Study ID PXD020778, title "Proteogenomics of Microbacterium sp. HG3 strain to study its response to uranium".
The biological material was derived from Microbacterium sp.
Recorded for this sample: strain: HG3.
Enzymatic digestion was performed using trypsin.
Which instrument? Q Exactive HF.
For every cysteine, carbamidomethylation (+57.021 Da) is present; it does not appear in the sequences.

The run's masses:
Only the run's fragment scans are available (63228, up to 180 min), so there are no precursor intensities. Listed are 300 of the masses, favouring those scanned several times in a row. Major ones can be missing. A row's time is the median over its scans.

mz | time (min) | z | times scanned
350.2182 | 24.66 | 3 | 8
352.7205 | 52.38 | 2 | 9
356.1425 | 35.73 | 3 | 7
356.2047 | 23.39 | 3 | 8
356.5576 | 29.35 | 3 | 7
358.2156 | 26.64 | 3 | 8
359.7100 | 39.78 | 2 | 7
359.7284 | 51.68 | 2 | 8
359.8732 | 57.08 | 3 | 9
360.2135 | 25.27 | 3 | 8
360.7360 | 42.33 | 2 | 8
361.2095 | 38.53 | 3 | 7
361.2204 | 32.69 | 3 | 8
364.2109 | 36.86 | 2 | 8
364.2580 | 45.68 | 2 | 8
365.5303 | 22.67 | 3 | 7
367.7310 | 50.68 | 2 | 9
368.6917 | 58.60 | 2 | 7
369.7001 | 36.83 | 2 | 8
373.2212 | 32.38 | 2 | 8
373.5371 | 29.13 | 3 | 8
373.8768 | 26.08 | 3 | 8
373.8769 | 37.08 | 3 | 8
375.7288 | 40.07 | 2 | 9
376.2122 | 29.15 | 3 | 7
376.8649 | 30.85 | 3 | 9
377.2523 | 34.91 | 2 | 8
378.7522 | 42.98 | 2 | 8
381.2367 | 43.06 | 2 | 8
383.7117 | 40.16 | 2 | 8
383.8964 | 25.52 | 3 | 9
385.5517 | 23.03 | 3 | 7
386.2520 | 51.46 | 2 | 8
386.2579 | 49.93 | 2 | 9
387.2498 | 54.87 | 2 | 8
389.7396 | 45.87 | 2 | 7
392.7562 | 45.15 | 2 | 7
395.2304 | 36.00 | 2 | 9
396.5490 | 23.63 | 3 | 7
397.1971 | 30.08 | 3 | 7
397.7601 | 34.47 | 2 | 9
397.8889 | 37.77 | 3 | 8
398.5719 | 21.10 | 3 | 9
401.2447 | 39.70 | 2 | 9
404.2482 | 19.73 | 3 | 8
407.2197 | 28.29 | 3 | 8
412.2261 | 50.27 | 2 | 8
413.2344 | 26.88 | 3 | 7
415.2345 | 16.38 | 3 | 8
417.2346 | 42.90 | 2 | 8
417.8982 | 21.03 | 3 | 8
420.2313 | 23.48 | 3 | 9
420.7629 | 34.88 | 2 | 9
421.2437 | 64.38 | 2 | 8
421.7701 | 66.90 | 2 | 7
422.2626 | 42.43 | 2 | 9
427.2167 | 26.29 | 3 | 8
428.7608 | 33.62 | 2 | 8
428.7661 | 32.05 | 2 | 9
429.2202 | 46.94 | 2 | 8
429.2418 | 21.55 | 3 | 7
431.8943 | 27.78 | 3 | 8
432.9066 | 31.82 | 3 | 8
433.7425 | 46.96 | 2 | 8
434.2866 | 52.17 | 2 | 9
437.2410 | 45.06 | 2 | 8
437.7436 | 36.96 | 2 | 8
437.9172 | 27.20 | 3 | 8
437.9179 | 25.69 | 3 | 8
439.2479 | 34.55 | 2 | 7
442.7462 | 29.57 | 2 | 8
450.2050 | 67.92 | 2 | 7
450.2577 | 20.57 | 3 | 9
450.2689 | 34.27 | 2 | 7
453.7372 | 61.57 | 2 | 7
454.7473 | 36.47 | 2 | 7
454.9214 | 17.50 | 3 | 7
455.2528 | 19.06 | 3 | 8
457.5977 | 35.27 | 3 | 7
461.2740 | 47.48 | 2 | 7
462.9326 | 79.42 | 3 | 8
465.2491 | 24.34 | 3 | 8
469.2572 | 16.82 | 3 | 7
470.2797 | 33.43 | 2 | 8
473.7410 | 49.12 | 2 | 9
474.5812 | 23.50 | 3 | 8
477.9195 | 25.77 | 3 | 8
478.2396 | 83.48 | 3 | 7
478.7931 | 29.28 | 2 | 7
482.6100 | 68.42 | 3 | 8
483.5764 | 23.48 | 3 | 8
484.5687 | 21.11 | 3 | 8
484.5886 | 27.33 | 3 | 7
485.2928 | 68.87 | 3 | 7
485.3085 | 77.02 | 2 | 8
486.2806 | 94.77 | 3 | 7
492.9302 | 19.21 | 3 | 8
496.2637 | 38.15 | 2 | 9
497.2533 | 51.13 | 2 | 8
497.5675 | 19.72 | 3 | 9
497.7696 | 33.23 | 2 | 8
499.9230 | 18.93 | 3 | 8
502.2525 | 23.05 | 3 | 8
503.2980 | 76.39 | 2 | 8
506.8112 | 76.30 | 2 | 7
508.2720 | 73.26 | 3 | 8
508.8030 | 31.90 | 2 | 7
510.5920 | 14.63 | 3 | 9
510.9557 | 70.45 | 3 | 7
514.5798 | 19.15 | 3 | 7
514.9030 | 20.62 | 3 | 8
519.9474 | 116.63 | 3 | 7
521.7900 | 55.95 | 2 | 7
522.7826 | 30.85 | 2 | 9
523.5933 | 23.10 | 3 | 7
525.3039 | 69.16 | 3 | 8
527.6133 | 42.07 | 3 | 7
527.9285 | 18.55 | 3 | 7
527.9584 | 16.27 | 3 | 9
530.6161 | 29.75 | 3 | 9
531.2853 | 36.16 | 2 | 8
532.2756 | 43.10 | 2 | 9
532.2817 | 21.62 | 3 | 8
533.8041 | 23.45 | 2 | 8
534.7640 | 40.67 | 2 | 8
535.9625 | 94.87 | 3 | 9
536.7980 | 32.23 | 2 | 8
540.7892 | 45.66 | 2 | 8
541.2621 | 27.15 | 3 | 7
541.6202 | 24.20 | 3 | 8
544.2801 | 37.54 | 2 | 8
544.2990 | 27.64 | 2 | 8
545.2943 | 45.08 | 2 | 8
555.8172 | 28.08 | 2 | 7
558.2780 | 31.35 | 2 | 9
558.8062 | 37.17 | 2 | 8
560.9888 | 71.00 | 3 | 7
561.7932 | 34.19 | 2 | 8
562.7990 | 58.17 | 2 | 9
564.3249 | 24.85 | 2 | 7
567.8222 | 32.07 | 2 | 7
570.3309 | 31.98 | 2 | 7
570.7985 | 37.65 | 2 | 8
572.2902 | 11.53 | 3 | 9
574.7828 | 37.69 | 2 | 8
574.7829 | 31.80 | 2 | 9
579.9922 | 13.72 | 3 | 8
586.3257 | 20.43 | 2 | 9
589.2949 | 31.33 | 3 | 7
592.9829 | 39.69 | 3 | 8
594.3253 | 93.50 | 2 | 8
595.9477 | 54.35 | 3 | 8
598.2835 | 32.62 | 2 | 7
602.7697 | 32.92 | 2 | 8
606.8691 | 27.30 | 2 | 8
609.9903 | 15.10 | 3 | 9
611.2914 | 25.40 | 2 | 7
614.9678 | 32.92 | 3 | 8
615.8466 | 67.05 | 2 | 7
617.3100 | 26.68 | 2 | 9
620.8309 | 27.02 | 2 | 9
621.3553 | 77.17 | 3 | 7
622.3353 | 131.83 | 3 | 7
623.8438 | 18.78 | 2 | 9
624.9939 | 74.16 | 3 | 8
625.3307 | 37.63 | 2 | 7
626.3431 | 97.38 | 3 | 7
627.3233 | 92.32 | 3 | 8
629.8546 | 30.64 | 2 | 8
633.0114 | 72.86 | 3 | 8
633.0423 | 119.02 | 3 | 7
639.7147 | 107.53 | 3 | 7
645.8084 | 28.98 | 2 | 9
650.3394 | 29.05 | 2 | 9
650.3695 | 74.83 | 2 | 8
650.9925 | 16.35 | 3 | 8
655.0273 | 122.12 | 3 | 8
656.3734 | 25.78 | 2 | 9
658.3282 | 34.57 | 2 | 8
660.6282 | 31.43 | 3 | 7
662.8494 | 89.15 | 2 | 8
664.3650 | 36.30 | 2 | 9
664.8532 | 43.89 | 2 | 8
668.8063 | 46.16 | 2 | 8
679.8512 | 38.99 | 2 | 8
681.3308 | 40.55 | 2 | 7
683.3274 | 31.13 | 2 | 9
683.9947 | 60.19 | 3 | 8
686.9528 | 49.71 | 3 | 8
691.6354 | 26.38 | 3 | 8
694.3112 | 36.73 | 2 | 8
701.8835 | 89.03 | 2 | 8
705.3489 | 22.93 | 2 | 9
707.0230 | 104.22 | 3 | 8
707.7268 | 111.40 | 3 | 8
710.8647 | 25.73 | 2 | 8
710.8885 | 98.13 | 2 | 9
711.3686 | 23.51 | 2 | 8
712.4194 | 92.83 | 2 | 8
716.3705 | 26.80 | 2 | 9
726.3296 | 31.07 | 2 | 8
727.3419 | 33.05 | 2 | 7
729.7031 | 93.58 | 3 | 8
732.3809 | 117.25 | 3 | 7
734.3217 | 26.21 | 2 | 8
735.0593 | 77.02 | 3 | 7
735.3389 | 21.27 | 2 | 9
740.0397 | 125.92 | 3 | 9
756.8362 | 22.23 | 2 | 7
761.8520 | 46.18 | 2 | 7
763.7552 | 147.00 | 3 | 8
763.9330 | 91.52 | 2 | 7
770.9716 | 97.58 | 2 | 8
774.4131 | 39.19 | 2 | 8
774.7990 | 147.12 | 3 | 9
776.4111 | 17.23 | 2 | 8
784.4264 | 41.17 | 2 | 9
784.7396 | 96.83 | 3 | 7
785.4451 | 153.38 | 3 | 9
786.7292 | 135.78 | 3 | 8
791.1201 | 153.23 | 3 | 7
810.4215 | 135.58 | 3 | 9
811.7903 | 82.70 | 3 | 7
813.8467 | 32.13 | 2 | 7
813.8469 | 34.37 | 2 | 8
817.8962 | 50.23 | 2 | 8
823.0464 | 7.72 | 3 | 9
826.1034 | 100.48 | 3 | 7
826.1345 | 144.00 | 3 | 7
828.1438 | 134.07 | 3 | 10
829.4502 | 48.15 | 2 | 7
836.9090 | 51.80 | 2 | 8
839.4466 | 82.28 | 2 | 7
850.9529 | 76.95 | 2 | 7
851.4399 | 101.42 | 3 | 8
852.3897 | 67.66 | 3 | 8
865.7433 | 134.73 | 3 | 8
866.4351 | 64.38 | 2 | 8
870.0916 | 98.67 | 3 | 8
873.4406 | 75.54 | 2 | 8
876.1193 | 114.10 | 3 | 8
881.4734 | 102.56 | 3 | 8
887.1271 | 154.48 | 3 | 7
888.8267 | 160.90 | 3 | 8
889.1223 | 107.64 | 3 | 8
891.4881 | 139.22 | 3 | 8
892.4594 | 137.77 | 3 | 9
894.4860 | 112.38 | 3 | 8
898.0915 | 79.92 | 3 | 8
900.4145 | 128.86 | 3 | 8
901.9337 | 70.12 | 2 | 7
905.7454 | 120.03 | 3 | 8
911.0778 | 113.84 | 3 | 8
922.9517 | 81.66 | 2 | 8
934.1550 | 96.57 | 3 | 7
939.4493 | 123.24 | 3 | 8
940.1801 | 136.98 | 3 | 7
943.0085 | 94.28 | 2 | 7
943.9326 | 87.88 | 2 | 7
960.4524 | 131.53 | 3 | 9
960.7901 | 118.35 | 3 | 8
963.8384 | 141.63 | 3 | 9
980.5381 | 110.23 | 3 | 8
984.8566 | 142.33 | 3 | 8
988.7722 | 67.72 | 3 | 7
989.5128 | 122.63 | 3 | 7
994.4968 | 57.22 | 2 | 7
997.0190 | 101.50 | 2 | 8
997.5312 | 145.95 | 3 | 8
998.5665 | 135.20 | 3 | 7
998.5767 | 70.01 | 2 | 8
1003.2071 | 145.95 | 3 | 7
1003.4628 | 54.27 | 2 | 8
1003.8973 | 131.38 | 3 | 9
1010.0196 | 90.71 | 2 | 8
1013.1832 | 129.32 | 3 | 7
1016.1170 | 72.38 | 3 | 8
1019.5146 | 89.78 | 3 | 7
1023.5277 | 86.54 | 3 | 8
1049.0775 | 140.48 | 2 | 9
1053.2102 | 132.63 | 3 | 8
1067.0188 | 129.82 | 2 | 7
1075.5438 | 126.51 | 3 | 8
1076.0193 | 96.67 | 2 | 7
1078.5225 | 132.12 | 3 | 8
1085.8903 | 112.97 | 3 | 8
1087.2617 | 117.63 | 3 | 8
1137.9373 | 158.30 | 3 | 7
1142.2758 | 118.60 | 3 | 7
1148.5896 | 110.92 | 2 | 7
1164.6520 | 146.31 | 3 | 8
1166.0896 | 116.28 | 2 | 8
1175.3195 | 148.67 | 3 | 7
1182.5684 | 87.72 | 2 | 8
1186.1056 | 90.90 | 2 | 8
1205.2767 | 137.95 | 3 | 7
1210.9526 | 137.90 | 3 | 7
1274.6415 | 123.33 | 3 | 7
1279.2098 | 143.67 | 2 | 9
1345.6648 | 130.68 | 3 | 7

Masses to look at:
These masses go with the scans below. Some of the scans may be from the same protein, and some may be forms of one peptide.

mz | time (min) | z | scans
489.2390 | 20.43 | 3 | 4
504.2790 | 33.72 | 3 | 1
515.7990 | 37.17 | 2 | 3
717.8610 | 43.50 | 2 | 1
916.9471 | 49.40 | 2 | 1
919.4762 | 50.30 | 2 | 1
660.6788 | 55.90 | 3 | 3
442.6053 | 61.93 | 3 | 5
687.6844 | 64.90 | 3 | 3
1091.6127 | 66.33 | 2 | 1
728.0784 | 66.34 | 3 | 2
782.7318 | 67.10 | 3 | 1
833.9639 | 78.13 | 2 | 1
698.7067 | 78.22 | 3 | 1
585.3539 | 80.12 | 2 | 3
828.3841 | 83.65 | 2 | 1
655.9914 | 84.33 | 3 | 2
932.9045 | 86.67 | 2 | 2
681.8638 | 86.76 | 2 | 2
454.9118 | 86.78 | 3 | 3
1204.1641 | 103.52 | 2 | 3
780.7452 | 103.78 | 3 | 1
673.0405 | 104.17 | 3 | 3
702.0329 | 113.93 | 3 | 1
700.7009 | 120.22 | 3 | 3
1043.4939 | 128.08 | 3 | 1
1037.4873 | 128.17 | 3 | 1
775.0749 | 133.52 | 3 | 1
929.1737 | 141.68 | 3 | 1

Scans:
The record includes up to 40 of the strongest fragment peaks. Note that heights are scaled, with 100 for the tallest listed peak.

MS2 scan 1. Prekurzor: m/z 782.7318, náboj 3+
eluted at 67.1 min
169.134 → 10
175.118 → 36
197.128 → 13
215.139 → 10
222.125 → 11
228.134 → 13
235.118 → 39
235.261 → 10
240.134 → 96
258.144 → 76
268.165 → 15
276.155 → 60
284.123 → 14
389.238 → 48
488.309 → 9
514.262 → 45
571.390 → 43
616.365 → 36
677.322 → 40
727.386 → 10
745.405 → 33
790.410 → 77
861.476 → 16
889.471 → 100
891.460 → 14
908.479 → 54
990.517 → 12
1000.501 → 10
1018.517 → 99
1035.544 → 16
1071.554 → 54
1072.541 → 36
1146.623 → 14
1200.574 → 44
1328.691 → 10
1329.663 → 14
What each peak is:
int(GAV)	228.13
y2-H2O	258.14
y2	276.16
y3	389.24
y4	488.31
b4	514.26
y6	616.37
b5	677.32
y7-H2O	727.39
y7	745.41
b6	790.41
b7	889.47
y8-NH3	891.46
y8	908.48
b8-H2O	1000.50
b8	1018.52
b9	1146.62
y10	1200.57
y11	1328.69
Best candidate: ERLDYLVEKEYYEGAVIEK
Match confidence: 0.99

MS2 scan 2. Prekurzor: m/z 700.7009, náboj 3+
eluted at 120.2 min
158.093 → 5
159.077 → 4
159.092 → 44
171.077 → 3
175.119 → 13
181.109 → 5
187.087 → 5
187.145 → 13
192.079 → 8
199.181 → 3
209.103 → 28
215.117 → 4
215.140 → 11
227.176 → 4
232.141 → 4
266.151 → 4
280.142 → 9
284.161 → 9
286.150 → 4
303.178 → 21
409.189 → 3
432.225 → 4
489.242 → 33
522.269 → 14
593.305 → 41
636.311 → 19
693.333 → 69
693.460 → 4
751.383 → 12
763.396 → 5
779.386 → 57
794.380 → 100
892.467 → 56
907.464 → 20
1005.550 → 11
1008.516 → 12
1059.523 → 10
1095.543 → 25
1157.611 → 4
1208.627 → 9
What each peak is:
y1-NH3	158.09
int(TG)	159.08
imm W	159.09
y1	175.12
a2	181.11
int(TI-CO)	187.15
int(IL-CO)	199.18
b2	209.10
y2-NH3	215.12
int(TI)	215.14
int(IL)	227.18
y2	232.14
b3	280.14
y3-NH3	286.15
y3	303.18
y4	432.23
y5	489.24
b5	522.27
b6	593.31
y6	636.31
y7	693.33
b7	779.39
y8	794.38
b8	892.47
y9	907.46
b9	1005.55
y10	1008.52
y11	1095.54
y12	1208.63
Best candidate: AHAELAWILSTITGFGEAGR
Match confidence: 0.99

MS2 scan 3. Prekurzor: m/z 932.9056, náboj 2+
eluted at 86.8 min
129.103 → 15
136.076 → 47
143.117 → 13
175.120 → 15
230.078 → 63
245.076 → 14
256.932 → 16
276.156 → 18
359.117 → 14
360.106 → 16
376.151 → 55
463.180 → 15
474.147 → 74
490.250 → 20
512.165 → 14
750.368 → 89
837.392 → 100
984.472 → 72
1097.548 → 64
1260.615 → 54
What each peak is:
y1-H2O	129.10
imm Y	136.08
b2	230.08
int(DE)	245.08
y2	276.16
b3	359.12
int(DED)	360.11
int(PYD)	376.15
int(SPYD)	463.18
b4	474.15
y4	490.25
y6	750.37
y7	837.39
y8	984.47
y9	1097.55
y10	1260.62
Best candidate: NDEDMYLFSPYDVEK
Match confidence: 0.99

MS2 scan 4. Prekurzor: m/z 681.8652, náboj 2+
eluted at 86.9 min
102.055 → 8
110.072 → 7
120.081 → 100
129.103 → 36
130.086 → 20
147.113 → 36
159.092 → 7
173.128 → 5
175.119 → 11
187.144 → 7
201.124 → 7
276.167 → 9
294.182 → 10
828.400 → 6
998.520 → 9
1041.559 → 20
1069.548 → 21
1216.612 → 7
What each peak is:
imm E	102.06
imm F	120.08
y1-H2O	129.10
y1-NH3	130.09
y1	147.11
y2	294.18
b6	828.40
b8	998.52
a9	1041.56
b9	1069.55
b10	1216.61
Best candidate: FRFETFLGAFK
Match confidence: 0.90

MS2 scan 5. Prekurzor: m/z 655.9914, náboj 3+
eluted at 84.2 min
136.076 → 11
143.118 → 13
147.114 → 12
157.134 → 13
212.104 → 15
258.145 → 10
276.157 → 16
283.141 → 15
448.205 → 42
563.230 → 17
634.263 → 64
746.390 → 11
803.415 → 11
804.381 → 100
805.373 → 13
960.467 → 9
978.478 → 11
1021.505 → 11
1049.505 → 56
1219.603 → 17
What each peak is:
y1	147.11
y2-H2O	258.15
y2	276.16
y4	448.21
y5	563.23
y6	634.26
b6	746.39
y8	804.38
b8-H2O	960.47
b8	978.48
b9	1049.51
b11	1219.60
Best candidate: FEDRVVMTALGLADGDEK
Match confidence: 0.99

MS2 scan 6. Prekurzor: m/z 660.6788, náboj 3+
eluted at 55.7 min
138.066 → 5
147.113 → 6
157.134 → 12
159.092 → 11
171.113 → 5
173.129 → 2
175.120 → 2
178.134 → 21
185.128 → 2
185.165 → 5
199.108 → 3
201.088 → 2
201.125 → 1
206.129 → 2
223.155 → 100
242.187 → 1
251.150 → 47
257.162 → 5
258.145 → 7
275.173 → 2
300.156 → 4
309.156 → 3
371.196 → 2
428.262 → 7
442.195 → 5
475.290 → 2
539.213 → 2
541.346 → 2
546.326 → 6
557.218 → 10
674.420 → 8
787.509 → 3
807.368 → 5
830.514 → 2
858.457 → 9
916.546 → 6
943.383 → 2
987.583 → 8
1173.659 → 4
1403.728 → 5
What each peak is:
y1	147.11
imm W	159.09
int(PT-CO)	171.11
int(SI-CO)	173.13
int(PT)	199.11
int(AE)	201.09
int(SI)	201.13
a2	223.16
int(LK)	242.19
b2	251.15
y2-H2O	257.16
y2-NH3	258.15
y2	275.17
int(PTQD)	442.20
y4	475.29
y5	546.33
int(PTQDD)	557.22
y6	674.42
y7	787.51
b7	807.37
y8	916.55
y9	987.58
y10	1173.66
y12	1403.73
Best candidate: HIPTQDDWAELKASIQK
Match confidence: 0.99

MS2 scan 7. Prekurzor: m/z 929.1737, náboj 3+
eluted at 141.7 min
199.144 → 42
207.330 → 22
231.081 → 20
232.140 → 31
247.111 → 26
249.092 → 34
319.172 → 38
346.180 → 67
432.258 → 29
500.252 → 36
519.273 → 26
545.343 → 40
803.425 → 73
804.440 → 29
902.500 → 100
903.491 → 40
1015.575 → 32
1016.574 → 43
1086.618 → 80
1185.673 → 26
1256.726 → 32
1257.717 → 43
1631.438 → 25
What each peak is:
b2	199.14
int(M[+15.9949]T-H2O)	231.08
y2	232.14
int(VM[+15.9949])	247.11
int(M[+15.9949]T)	249.09
y3	319.17
b3	346.18
y4	432.26
b5-H2O	500.25
y5	545.34
y7	803.43
y8	902.50
y9	1015.58
y10	1086.62
y11	1185.67
y12	1256.73
Best candidate: VVM[+15.9949]TALGLADGDEKLAVALVEEIISGR
Match confidence: 0.90

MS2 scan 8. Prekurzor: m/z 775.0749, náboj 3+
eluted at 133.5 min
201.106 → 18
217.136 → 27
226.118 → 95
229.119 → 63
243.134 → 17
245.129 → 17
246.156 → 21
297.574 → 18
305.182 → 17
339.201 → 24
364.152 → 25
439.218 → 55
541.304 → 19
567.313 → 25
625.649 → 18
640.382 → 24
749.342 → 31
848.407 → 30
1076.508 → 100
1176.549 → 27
What each peak is:
y2	246.16
b4	439.22
y7	749.34
y8	848.41
y10	1076.51
Best candidate: [-17.0265]-QVLDLGAQNLIVPMVSSAEEAR
Match confidence: 0.60

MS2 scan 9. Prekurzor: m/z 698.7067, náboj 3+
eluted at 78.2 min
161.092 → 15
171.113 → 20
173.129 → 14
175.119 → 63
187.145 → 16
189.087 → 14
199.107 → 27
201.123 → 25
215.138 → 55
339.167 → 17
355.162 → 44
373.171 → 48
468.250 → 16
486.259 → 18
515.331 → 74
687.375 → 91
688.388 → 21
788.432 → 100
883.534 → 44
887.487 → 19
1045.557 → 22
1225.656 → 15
What each peak is:
a2	161.09
int(PT-CO)	171.11
int(VT-CO)	173.13
y1	175.12
int(TI-CO)	187.15
b2	189.09
int(PT)	199.11
int(VT)	201.12
int(TI)	215.14
b4-H2O	373.17
b5-H2O	486.26
y5	515.33
y7	687.38
y8	788.43
y9	887.49
y11	1045.56
y13-H2O	1225.66
Best candidate: STTTIVTFPTGTVTGDGVIAR
Match confidence: 0.90

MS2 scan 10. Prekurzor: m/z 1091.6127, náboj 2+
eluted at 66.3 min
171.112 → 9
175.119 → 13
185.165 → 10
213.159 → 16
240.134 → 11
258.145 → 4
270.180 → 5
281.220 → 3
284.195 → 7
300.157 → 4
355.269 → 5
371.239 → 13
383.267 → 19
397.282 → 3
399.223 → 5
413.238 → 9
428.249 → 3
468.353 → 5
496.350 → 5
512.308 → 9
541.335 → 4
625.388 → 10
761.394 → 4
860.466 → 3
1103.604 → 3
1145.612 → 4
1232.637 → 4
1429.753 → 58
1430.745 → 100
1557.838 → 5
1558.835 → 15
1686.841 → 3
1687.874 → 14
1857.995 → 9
What each peak is:
y1	175.12
a2	185.17
b2	213.16
int(LIG)	284.20
int(GLE)	300.16
a4	355.27
y3	371.24
b4	383.27
int(LIGL)	397.28
int(IGLE)	413.24
int(GLEK)	428.25
a5	468.35
b5	496.35
b6	625.39
y7	761.39
y8	860.47
y14	1429.75
y14+i	1430.75
y15	1557.84
Best candidate: VLIGLEKPTSGQVVFGGEPVR
Match confidence: 0.90

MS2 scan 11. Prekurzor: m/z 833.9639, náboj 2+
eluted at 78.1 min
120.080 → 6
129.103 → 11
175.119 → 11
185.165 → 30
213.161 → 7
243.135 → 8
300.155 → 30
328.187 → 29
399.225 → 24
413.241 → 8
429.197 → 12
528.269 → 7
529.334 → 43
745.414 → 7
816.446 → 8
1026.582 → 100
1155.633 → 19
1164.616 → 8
What each peak is:
y1-H2O	129.10
a2	185.17
b2	213.16
int(LE)	243.14
int(IDA)	300.16
b3	328.19
b4	399.23
int(IDAL)	413.24
int(DALE)	429.20
y5	529.33
y7	745.41
y8	816.45
y10	1026.58
y11	1155.63
Best candidate: VIDALEPLASEPALTK
Match confidence: 0.99

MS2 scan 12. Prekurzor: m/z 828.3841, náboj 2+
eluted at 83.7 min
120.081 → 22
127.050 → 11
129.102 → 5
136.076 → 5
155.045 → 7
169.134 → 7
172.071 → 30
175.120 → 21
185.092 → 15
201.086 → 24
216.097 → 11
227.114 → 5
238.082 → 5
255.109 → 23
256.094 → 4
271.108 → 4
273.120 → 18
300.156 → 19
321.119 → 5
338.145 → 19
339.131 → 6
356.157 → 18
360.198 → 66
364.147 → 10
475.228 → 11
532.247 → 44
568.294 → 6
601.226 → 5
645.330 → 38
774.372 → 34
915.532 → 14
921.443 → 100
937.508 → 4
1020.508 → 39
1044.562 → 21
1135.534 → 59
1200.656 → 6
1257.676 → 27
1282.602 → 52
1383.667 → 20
What each peak is:
imm F	120.08
b2-NH3	155.05
b2	172.07
y1	175.12
int(NT)	216.10
b3-H2O	255.11
b3-NH3	256.09
b3	273.12
int(ELG)	300.16
b4-H2O	356.16
y3	360.20
int(TFD)	364.15
y4	475.23
y5	532.25
y6	645.33
y7	774.37
y8	921.44
y9	1020.51
y10	1135.53
y11	1282.60
y12	1383.67
Best candidate: GNTTFDVFELGDQGR
Match confidence: 0.99

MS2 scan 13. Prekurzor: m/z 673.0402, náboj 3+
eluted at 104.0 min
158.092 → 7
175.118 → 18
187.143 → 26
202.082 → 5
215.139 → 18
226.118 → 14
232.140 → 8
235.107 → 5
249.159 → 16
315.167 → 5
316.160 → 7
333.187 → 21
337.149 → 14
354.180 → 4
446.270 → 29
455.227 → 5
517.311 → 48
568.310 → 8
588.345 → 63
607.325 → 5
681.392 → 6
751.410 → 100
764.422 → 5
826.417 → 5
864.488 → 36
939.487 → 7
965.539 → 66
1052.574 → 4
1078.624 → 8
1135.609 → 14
What each peak is:
y1-NH3	158.09
y1	175.12
int(LT-CO)	187.14
int(SN)	202.08
int(LT)	215.14
b4-H2O²⁺	226.12
y2	232.14
int(YA)	235.11
int(SNL)	315.17
y3-NH3	316.16
y3	333.19
b3-H2O	354.18
y4	446.27
int(PGVSN)	455.23
y5	517.31
b11-H2O²⁺	568.31
y6	588.35
y7	751.41
y8	864.49
b9	939.49
y9	965.54
b10	1052.57
y10	1078.62
b11-H2O	1135.61
Best candidate: ENKPGVSNLLTIYAALTGR
Match confidence: 0.99

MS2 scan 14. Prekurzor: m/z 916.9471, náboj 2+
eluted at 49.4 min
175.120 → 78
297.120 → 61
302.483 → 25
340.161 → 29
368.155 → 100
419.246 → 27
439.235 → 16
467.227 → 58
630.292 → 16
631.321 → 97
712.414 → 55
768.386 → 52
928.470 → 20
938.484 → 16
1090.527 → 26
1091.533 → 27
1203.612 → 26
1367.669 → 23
What each peak is:
y1	175.12
b4	297.12
a5	340.16
b5	368.16
y3	419.25
a6	439.24
b6	467.23
b7	630.29
y5	631.32
y6	768.39
y9	1090.53
y9+i	1091.53
y10	1203.61
Best candidate: [-17.0265]-QGAGAVYLNAHHPDIMR
Match confidence: 0.99

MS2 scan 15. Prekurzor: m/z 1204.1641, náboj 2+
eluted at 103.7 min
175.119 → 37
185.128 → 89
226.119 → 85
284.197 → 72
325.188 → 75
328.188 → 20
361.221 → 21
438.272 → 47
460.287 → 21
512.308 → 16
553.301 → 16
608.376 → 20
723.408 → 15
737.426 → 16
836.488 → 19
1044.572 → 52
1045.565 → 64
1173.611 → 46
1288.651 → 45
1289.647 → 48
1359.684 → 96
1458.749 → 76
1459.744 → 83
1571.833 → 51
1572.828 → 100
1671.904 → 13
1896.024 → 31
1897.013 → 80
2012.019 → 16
What each peak is:
y1	175.12
b2	185.13
int(PQ)	226.12
b3	284.20
int(PQV)	325.19
int(VLD)	328.19
y3	361.22
int(PQVI)	438.27
y4	460.29
b5	512.31
int(PQVIVA)	608.38
b7	737.43
b8	836.49
y10	1044.57
y11	1173.61
y12	1288.65
y12+i	1289.65
y13	1359.68
y14	1458.75
y14+i	1459.74
y15	1571.83
y18	1896.02
Best candidate: ALVLDPQVIVADEPTSALDVSVR
Match confidence: 0.99

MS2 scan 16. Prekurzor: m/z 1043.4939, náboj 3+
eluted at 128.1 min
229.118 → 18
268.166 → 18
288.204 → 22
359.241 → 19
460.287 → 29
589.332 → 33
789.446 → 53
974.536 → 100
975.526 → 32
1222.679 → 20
What each peak is:
b2	229.12
y2	288.20
y3	359.24
y4	460.29
y5	589.33
y7	789.45
y9	974.54
Best candidate: DISCNLGSMNIALSM[+15.9949]DADDLGQTVETAIR selected as M+2
Match confidence: 0.45
Not ruled out: DISCNLGSM[+15.9949]NIALSMDADDLGQTVETAIR selected as M+2 (prob. 0.40)
Localization is not certain.

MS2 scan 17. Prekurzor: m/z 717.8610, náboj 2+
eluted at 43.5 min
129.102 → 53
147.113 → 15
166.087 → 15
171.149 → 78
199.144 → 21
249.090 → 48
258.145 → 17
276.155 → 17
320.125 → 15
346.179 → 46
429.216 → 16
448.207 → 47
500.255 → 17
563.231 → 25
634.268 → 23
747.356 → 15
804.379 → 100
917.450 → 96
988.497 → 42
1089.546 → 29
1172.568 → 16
Compared with scan 5, the neutral mass is about 531.24 Da lighter. Recurring here: that scan's y1, y2, y4, y5, y6 and y8.
What each peak is:
y1-H2O	129.10
y1	147.11
a2	171.15
b2	199.14
int(M[+15.9949]T)	249.09
y2-H2O	258.15
y2	276.16
b3	346.18
b4-H2O	429.22
y4	448.21
b5-H2O	500.26
y5	563.23
y6	634.27
y7	747.36
y8	804.38
y9	917.45
y10	988.50
y11	1089.55
Best candidate: VVM[+15.9949]TALGLADGDEK
Match confidence: 0.99

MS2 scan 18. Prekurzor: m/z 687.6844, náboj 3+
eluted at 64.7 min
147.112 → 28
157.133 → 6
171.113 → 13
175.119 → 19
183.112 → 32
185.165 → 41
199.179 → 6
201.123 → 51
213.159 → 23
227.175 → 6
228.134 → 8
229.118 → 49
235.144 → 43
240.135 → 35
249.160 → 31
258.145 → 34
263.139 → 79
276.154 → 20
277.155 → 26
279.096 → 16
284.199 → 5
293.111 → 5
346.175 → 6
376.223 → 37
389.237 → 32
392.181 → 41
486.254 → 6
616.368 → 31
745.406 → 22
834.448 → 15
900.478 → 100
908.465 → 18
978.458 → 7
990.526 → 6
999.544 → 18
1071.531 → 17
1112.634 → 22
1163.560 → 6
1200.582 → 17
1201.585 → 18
Against scan 1, this peptide measures about 285.14 Da lighter. Recurring here: scan 1's y2, y3, y6, y7, y8 and y10. Shifted by that mass: that scan's b4 to 229.12 (b2 here), b5 to 392.18 (b3 here).
What each peak is:
y1	147.11
a2	201.12
int(GAV)	228.13
b2	229.12
y2-H2O	258.15
y2	276.15
int(AVI)	284.20
int(YLV)	376.22
y3	389.24
b3	392.18
int(VEKE)	486.25
y6	616.37
y7	745.41
y8	908.47
y9	1071.53
y10	1200.58
y10+i	1201.59
Best candidate: LDYLVEKEYYEGAVIEK
Match confidence: 0.99

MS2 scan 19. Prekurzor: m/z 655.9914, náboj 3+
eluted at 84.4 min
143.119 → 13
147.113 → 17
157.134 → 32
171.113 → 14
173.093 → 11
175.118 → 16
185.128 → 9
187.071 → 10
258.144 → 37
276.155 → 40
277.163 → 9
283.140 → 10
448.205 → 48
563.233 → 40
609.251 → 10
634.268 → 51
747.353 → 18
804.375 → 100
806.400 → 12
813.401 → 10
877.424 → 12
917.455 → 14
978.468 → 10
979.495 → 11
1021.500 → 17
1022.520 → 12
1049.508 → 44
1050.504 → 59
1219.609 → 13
Same precursor as scan 5 and at about the same time. The peaks in common include that scan's b9, b11, y1, y2, y4, y5, y6 and y8.
What each peak is:
int(LG-CO)	143.12
y1	147.11
int(AL-CO)	157.13
int(LG)	171.11
int(TA)	173.09
int(AL)	185.13
int(AD)	187.07
y2-H2O	258.14
y2	276.16
y4	448.21
y5	563.23
y6	634.27
y7	747.35
y8	804.38
b7	877.42
y9	917.46
b8	978.47
b9	1049.51
b11	1219.61
Best candidate: FEDRVVMTALGLADGDEK
Match confidence: 0.99

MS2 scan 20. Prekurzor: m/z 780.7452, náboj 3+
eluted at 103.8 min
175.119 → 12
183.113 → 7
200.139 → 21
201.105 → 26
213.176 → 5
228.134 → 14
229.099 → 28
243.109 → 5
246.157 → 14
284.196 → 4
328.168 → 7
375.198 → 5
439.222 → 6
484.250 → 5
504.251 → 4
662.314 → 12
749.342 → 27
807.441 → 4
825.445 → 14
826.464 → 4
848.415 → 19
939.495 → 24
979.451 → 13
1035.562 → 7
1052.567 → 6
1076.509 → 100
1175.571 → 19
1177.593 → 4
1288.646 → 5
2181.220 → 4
What each peak is:
y1	175.12
a2	200.14
int(PM-CO)	201.11
b2	228.13
int(PM)	229.10
int(QN)	243.11
y2	246.16
int(VPM)	328.17
y3	375.20
b4-NH3	439.22
y4	504.25
y6	662.31
y7	749.34
b8-H2O	807.44
b8	825.45
y8	848.42
b9	939.50
y9	979.45
b10-NH3	1035.56
b10	1052.57
y10	1076.51
y11	1175.57
y12	1288.65
Best candidate: QVLDLGAQNLIVPMVSSAEEAR
Match confidence: 0.99

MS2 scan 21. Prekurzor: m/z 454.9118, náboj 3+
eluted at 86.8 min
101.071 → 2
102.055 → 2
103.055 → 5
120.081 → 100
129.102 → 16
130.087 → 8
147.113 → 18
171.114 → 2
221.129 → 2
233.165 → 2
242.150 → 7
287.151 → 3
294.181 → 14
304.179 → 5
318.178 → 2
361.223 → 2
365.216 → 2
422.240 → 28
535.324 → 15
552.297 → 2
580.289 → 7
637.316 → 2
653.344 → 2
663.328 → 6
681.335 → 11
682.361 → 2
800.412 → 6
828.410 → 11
Same neutral mass as scan 4, in a different charge state and at about the same time. Recurring here: that scan's b6, y1 and y2.
What each peak is:
imm E	102.06
imm F	120.08
y1-H2O	129.10
y1-NH3	130.09
y1	147.11
int(LG)	171.11
int(LGA)	242.15
b2-NH3	287.15
y2	294.18
b2	304.18
y3	365.22
y4	422.24
y5	535.32
a4	552.30
b4	580.29
a5	653.34
b5-H2O	663.33
b5	681.34
a6	800.41
b6	828.41
Best candidate: FRFETFLGAFK
Match confidence: 0.99

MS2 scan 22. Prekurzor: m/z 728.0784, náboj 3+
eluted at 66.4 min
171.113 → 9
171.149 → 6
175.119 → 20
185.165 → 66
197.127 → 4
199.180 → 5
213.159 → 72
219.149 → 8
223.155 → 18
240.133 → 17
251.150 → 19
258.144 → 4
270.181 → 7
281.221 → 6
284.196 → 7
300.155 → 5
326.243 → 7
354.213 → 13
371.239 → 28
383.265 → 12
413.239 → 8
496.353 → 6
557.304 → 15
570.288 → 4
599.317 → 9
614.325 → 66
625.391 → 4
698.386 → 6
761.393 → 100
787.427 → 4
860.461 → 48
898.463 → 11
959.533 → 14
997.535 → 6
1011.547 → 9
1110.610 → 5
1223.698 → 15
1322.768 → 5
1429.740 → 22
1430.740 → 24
Same neutral mass as scan 10, at another charge and at about the same time. Recurring here: scan 10's b4, b5, b6, y1, y3, y7, y8 and y14.
What each peak is:
int(IG)	171.11
y1	175.12
a2	185.17
int(PV)	197.13
b2	213.16
int(EK-H2O)	240.13
int(EK)	258.14
int(LIG)	284.20
int(GLE)	300.16
b3	326.24
y3-NH3	354.21
y3	371.24
b4	383.27
int(IGLE)	413.24
b5	496.35
y5	557.30
int(PTSGQV)	570.29
y6	614.33
b6	625.39
y7	761.39
y8	860.46
y9	959.53
b12	1223.70
b13	1322.77
y14	1429.74
y14+i	1430.74
Best candidate: VLIGLEKPTSGQVVFGGEPVR
Match confidence: 0.99

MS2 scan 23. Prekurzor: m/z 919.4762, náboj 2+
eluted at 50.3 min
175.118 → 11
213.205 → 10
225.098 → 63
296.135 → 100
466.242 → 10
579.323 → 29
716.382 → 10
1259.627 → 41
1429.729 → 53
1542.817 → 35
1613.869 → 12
What each peak is:
y1	175.12
b2	225.10
b3	296.14
b5	466.24
b6	579.32
y6	716.38
b12	1259.63
y13	1429.73
y14	1542.82
Best candidate: SHAIGLGQMNLHGYLAR
Match confidence: 0.99

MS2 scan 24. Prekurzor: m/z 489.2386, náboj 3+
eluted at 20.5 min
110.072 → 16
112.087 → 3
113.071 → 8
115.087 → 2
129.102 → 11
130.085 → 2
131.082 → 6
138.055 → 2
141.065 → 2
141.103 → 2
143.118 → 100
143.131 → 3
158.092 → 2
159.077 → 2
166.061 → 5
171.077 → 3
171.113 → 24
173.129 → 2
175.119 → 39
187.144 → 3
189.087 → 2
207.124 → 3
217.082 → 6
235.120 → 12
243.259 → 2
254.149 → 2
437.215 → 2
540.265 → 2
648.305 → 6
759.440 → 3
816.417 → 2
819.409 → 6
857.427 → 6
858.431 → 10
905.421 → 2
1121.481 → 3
What each peak is:
imm R-NH3	112.09
a2	143.12
y1-NH3	158.09
b2	171.11
y1	175.12
int(TD-CO)	189.09
int(TD)	217.08
b3-H2O	254.15
y3	437.22
y9²⁺	540.27
y11²⁺	648.31
y7-NH3	819.41
Best candidate: AVTDNEGSVRFDR
Match confidence: 0.90

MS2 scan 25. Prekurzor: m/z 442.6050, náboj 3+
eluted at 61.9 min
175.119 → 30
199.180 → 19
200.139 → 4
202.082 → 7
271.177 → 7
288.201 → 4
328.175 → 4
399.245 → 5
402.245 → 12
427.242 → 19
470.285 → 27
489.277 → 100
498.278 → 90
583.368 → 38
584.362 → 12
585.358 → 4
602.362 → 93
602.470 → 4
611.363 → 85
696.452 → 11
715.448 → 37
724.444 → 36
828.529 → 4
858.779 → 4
What each peak is:
y1	175.12
int(SN)	202.08
y2-NH3	271.18
y2	288.20
b4	328.18
a5	399.25
y3	402.25
b5	427.24
a6	470.29
y4	489.28
b6	498.28
a7	583.37
y12²⁺	585.36
y5	602.36
b7	611.36
a8	696.45
y6	715.45
b8	724.44
y7	828.53
Best candidate: RGGGVALLLSNIR
Match confidence: 0.99

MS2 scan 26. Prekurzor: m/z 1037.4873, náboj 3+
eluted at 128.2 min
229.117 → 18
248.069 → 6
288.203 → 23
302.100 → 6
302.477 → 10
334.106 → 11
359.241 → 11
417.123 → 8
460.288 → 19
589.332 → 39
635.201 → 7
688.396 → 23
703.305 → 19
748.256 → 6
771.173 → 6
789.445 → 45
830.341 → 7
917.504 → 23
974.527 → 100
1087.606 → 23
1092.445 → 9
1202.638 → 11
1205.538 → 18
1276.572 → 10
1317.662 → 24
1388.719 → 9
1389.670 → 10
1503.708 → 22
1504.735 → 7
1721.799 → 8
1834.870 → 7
What each peak is:
b2	229.12
int(SC)	248.07
y2	288.20
int(DAD)	302.10
int(SMD)	334.11
y3	359.24
int(DADD)	417.12
y4	460.29
y5	589.33
y6	688.40
b6	703.31
y7	789.45
b8-NH3	830.34
y8	917.50
y9	974.53
y10	1087.61
b10	1092.45
y11	1202.64
b11	1205.54
b12	1276.57
y12	1317.66
y13	1388.72
b13	1389.67
y14	1503.71
y16	1721.80
y17	1834.87
Best candidate: DISCNLGSMNIALSMDADDLGQTVETAIR
Match confidence: 0.99

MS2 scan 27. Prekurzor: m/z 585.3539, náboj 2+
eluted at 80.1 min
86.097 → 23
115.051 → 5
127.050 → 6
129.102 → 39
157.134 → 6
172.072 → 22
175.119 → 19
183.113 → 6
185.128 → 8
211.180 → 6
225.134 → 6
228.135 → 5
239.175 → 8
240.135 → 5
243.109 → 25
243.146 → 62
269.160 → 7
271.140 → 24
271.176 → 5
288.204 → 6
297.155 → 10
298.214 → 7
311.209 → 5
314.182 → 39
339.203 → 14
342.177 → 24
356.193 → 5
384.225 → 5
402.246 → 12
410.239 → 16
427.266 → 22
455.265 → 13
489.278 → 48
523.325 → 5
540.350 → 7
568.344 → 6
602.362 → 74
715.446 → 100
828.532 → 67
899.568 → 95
Relative to scan 25, the neutral mass is about 156.10 Da lighter. The peaks in common include that scan's y1, y2, y3, y4, y5, y6 and y7. Shifted by that mass: scan 25's b4 to 172.07 (b3 here), b5 to 271.14 (b4 here), b6 to 342.18 (b5 here), b7 to 455.27 (b6 here), b8 to 568.34 (b7 here).
What each peak is:
imm L/I	86.10
b2	115.05
int(AL-CO)	157.13
b3	172.07
y1	175.12
int(AL)	185.13
int(NI)	228.14
a4	243.15
b4	271.14
y2-NH3	271.18
y2	288.20
int(ALL)	298.21
a5	314.18
b5	342.18
y3	402.25
a6	427.27
b6	455.27
y4	489.28
a7	540.35
b7	568.34
y5	602.36
y6	715.45
y7	828.53
y8	899.57
Best candidate: GGGVALLLSNIR
Match confidence: 0.99

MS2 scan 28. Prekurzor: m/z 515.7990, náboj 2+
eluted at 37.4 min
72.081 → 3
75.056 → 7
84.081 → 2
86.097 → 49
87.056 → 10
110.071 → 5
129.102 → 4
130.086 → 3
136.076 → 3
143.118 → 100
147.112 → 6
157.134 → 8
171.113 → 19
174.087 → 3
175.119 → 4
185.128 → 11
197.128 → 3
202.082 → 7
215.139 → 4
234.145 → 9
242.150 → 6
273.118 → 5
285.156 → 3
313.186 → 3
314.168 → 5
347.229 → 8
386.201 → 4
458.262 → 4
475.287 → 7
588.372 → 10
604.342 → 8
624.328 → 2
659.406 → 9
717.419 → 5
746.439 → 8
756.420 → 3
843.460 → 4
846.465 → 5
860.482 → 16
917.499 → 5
What each peak is:
imm K-NH3	84.08
imm L/I	86.10
imm N	87.06
y1-H2O	129.10
y1-NH3	130.09
a2	143.12
y1	147.11
b2	171.11
int(NS-CO)	174.09
int(NS)	202.08
y2	234.15
int(LQ)	242.15
int(NSA)	273.12
b3	285.16
int(ALQ)	313.19
y3	347.23
int(INSA)	386.20
y4-NH3	458.26
y4	475.29
y5	588.37
y6	659.41
y7	746.44
y8-NH3	843.46
y8	860.48
Best candidate: GINSALQLSK
Match confidence: 0.99
Another precursor seems to contribute: IAEIGTGLTR/2 at m/z 515.80, with y1 175.12, b2 185.13, b3 314.17, y6 604.34, y8 846.47, y9 917.50

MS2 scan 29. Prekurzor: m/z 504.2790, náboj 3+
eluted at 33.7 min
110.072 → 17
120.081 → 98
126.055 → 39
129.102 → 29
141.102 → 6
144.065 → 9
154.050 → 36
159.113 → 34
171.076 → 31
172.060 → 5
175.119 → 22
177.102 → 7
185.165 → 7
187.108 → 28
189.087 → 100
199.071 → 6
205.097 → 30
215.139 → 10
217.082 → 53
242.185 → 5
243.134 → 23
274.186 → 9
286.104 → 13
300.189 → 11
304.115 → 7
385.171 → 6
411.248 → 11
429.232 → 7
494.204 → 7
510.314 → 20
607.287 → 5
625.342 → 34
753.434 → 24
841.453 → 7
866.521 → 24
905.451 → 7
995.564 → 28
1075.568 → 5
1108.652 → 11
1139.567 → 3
What each peak is:
imm H	110.07
int(SV-CO)	159.11
y1	175.12
int(SV)	187.11
a2	189.09
b2-H2O	199.07
int(IE-CO)	215.14
b2	217.08
int(LK)	242.19
int(IE)	243.13
y2	274.19
b3-H2O	286.10
int(SVI)	300.19
b3	304.12
b4-H2O	385.17
y3	411.25
int(ESVI)	429.23
y4	510.31
y5	625.34
y6	753.43
y7	866.52
y8	995.56
y9	1108.65
Best candidate: SESVIELKDVHVR
Match confidence: 0.99
Another precursor seems to contribute: FGAPPHGGIALGM[+15.9949]DR/3 at m/z 504.59, with b2 205.10, y4 494.20, y5 607.29, y9 905.45, b12 1075.57, y11 1139.57

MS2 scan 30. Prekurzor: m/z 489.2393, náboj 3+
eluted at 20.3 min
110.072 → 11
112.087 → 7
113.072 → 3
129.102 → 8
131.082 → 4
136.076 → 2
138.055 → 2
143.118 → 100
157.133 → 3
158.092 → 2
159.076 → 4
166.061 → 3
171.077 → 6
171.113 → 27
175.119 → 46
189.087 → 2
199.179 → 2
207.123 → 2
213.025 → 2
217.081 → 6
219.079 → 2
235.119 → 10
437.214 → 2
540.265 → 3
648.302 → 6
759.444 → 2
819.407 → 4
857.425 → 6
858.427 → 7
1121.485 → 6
Same precursor as scan 24 and at about the same time. Shared peaks include that scan's b2, y1, y3, y9²⁺ and y11²⁺.
What each peak is:
imm R-NH3	112.09
a2	143.12
y1-NH3	158.09
b2	171.11
y1	175.12
int(TD-CO)	189.09
int(TD)	217.08
y3	437.21
y9²⁺	540.27
y11²⁺	648.30
y7-NH3	819.41
Best candidate: AVTDNEGSVRFDR
Match confidence: 0.90

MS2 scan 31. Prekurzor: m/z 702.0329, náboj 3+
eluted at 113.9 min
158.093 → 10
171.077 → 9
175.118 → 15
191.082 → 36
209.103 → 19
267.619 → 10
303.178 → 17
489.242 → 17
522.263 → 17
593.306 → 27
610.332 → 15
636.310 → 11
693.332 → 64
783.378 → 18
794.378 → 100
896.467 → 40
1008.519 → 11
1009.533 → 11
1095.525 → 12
Relative to scan 2, this peptide measures about 4.00 Da heavier. The peaks in common include scan 2's y1, y3, y5, y6, y7, y8, y10 and y11. Moved by the same mass: scan 2's b7 to 783.38, b8 to 896.47, b9 to 1009.53.
What each peak is:
y1-NH3	158.09
y1	175.12
b2	209.10
y3	303.18
y5	489.24
b5	522.26
b6	593.31
y6	636.31
y7	693.33
b7	783.38
y8	794.38
b8	896.47
y10	1008.52
b9	1009.53
y11	1095.53
Best candidate: AHAELAW[+3.9949]ILSTITGFGEAGR
Match confidence: 0.90

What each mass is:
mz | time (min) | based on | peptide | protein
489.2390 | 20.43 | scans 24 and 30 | AVTDNEGSVRFDR | trpS
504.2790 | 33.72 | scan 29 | SESVIELKDVHVR | ABC transporter ATP-binding protein (A0A4Y4B3W7)
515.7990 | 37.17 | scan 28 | GINSALQLSK | nrdE
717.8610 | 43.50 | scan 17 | VVM[+15.9949]TALGLADGDEK | nrdE
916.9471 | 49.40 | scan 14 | [-17.0265]-QGAGAVYLNAHHPDIMR | nrdE
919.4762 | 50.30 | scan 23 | SHAIGLGQMNLHGYLAR | nrdE
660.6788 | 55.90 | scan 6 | HIPTQDDWAELKASIQK | nrdE
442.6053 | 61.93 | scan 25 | RGGGVALLLSNIR | nrdE
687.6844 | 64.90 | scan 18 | LDYLVEKEYYEGAVIEK | nrdE
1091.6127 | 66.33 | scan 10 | VLIGLEKPTSGQVVFGGEPVR | ABC transporter ATP-binding protein (A0A4Y4B3W7)
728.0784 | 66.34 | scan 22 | VLIGLEKPTSGQVVFGGEPVR | ABC transporter ATP-binding protein (A0A4Y4B3W7)
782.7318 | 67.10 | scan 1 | ERLDYLVEKEYYEGAVIEK | nrdE
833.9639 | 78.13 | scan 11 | VIDALEPLASEPALTK | -
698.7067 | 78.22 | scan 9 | STTTIVTFPTGTVTGDGVIAR | -
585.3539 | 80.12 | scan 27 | GGGVALLLSNIR | nrdE
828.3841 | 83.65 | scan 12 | GNTTFDVFELGDQGR | -
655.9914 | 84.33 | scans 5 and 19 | FEDRVVMTALGLADGDEK | nrdE
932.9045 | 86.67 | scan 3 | NDEDMYLFSPYDVEK | nrdE
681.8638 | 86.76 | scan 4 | FRFETFLGAFK | nrdE
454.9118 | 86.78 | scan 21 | FRFETFLGAFK | nrdE
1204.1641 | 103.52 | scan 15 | ALVLDPQVIVADEPTSALDVSVR | ABC transporter ATP-binding protein (A0A4Y4B3W7)
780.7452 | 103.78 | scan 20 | QVLDLGAQNLIVPMVSSAEEAR | -
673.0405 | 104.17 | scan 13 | ENKPGVSNLLTIYAALTGR | trpS
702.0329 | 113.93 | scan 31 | AHAELAW[+3.9949]ILSTITGFGEAGR | trpS
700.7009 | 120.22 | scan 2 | AHAELAWILSTITGFGEAGR | trpS
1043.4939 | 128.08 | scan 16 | DISCNLGSMNIALSM[+15.9949]DADDLGQTVETAIR selected as M+2 (site uncertain) | nrdE
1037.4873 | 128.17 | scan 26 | DISCNLGSMNIALSMDADDLGQTVETAIR | nrdE
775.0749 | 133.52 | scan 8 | [-17.0265]-QVLDLGAQNLIVPMVSSAEEAR (uncertain) | -
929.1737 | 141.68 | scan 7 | VVM[+15.9949]TALGLADGDEKLAVALVEEIISGR | nrdE

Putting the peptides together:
- Scans 1, 3, 4, 5, 6, 7, 14, 16, 17, 18, 19, 21, 23, 25, 26, 27 and 28: 14 peptides of Ribonucleoside-diphosphate reductase (nrdE, A0AAJ5VEI5, Microbacterium maritypicum). These scans cover residues 63-81, 99-109, 128-158, 195-217, 254-270, 304-318, 414-442, 466-482 and 559-575 of its 714 residues.
- Scans 2, 13, 24, 30 and 31: 3 peptides of Tryptophan--tRNA ligase (trpS, A0AAJ5VDB3, Microbacterium maritypicum). These scans cover residues 88-107 and 225-256 of its 334 residues.
- Scans 10, 15, 22 and 29: 3 peptides of ABC transporter ATP-binding protein (MLI01_02770, A0A4Y4B3W7, Microbacterium maritypicum). These scans cover residues 2-14, 60-80 and 168-190 of its 266 residues.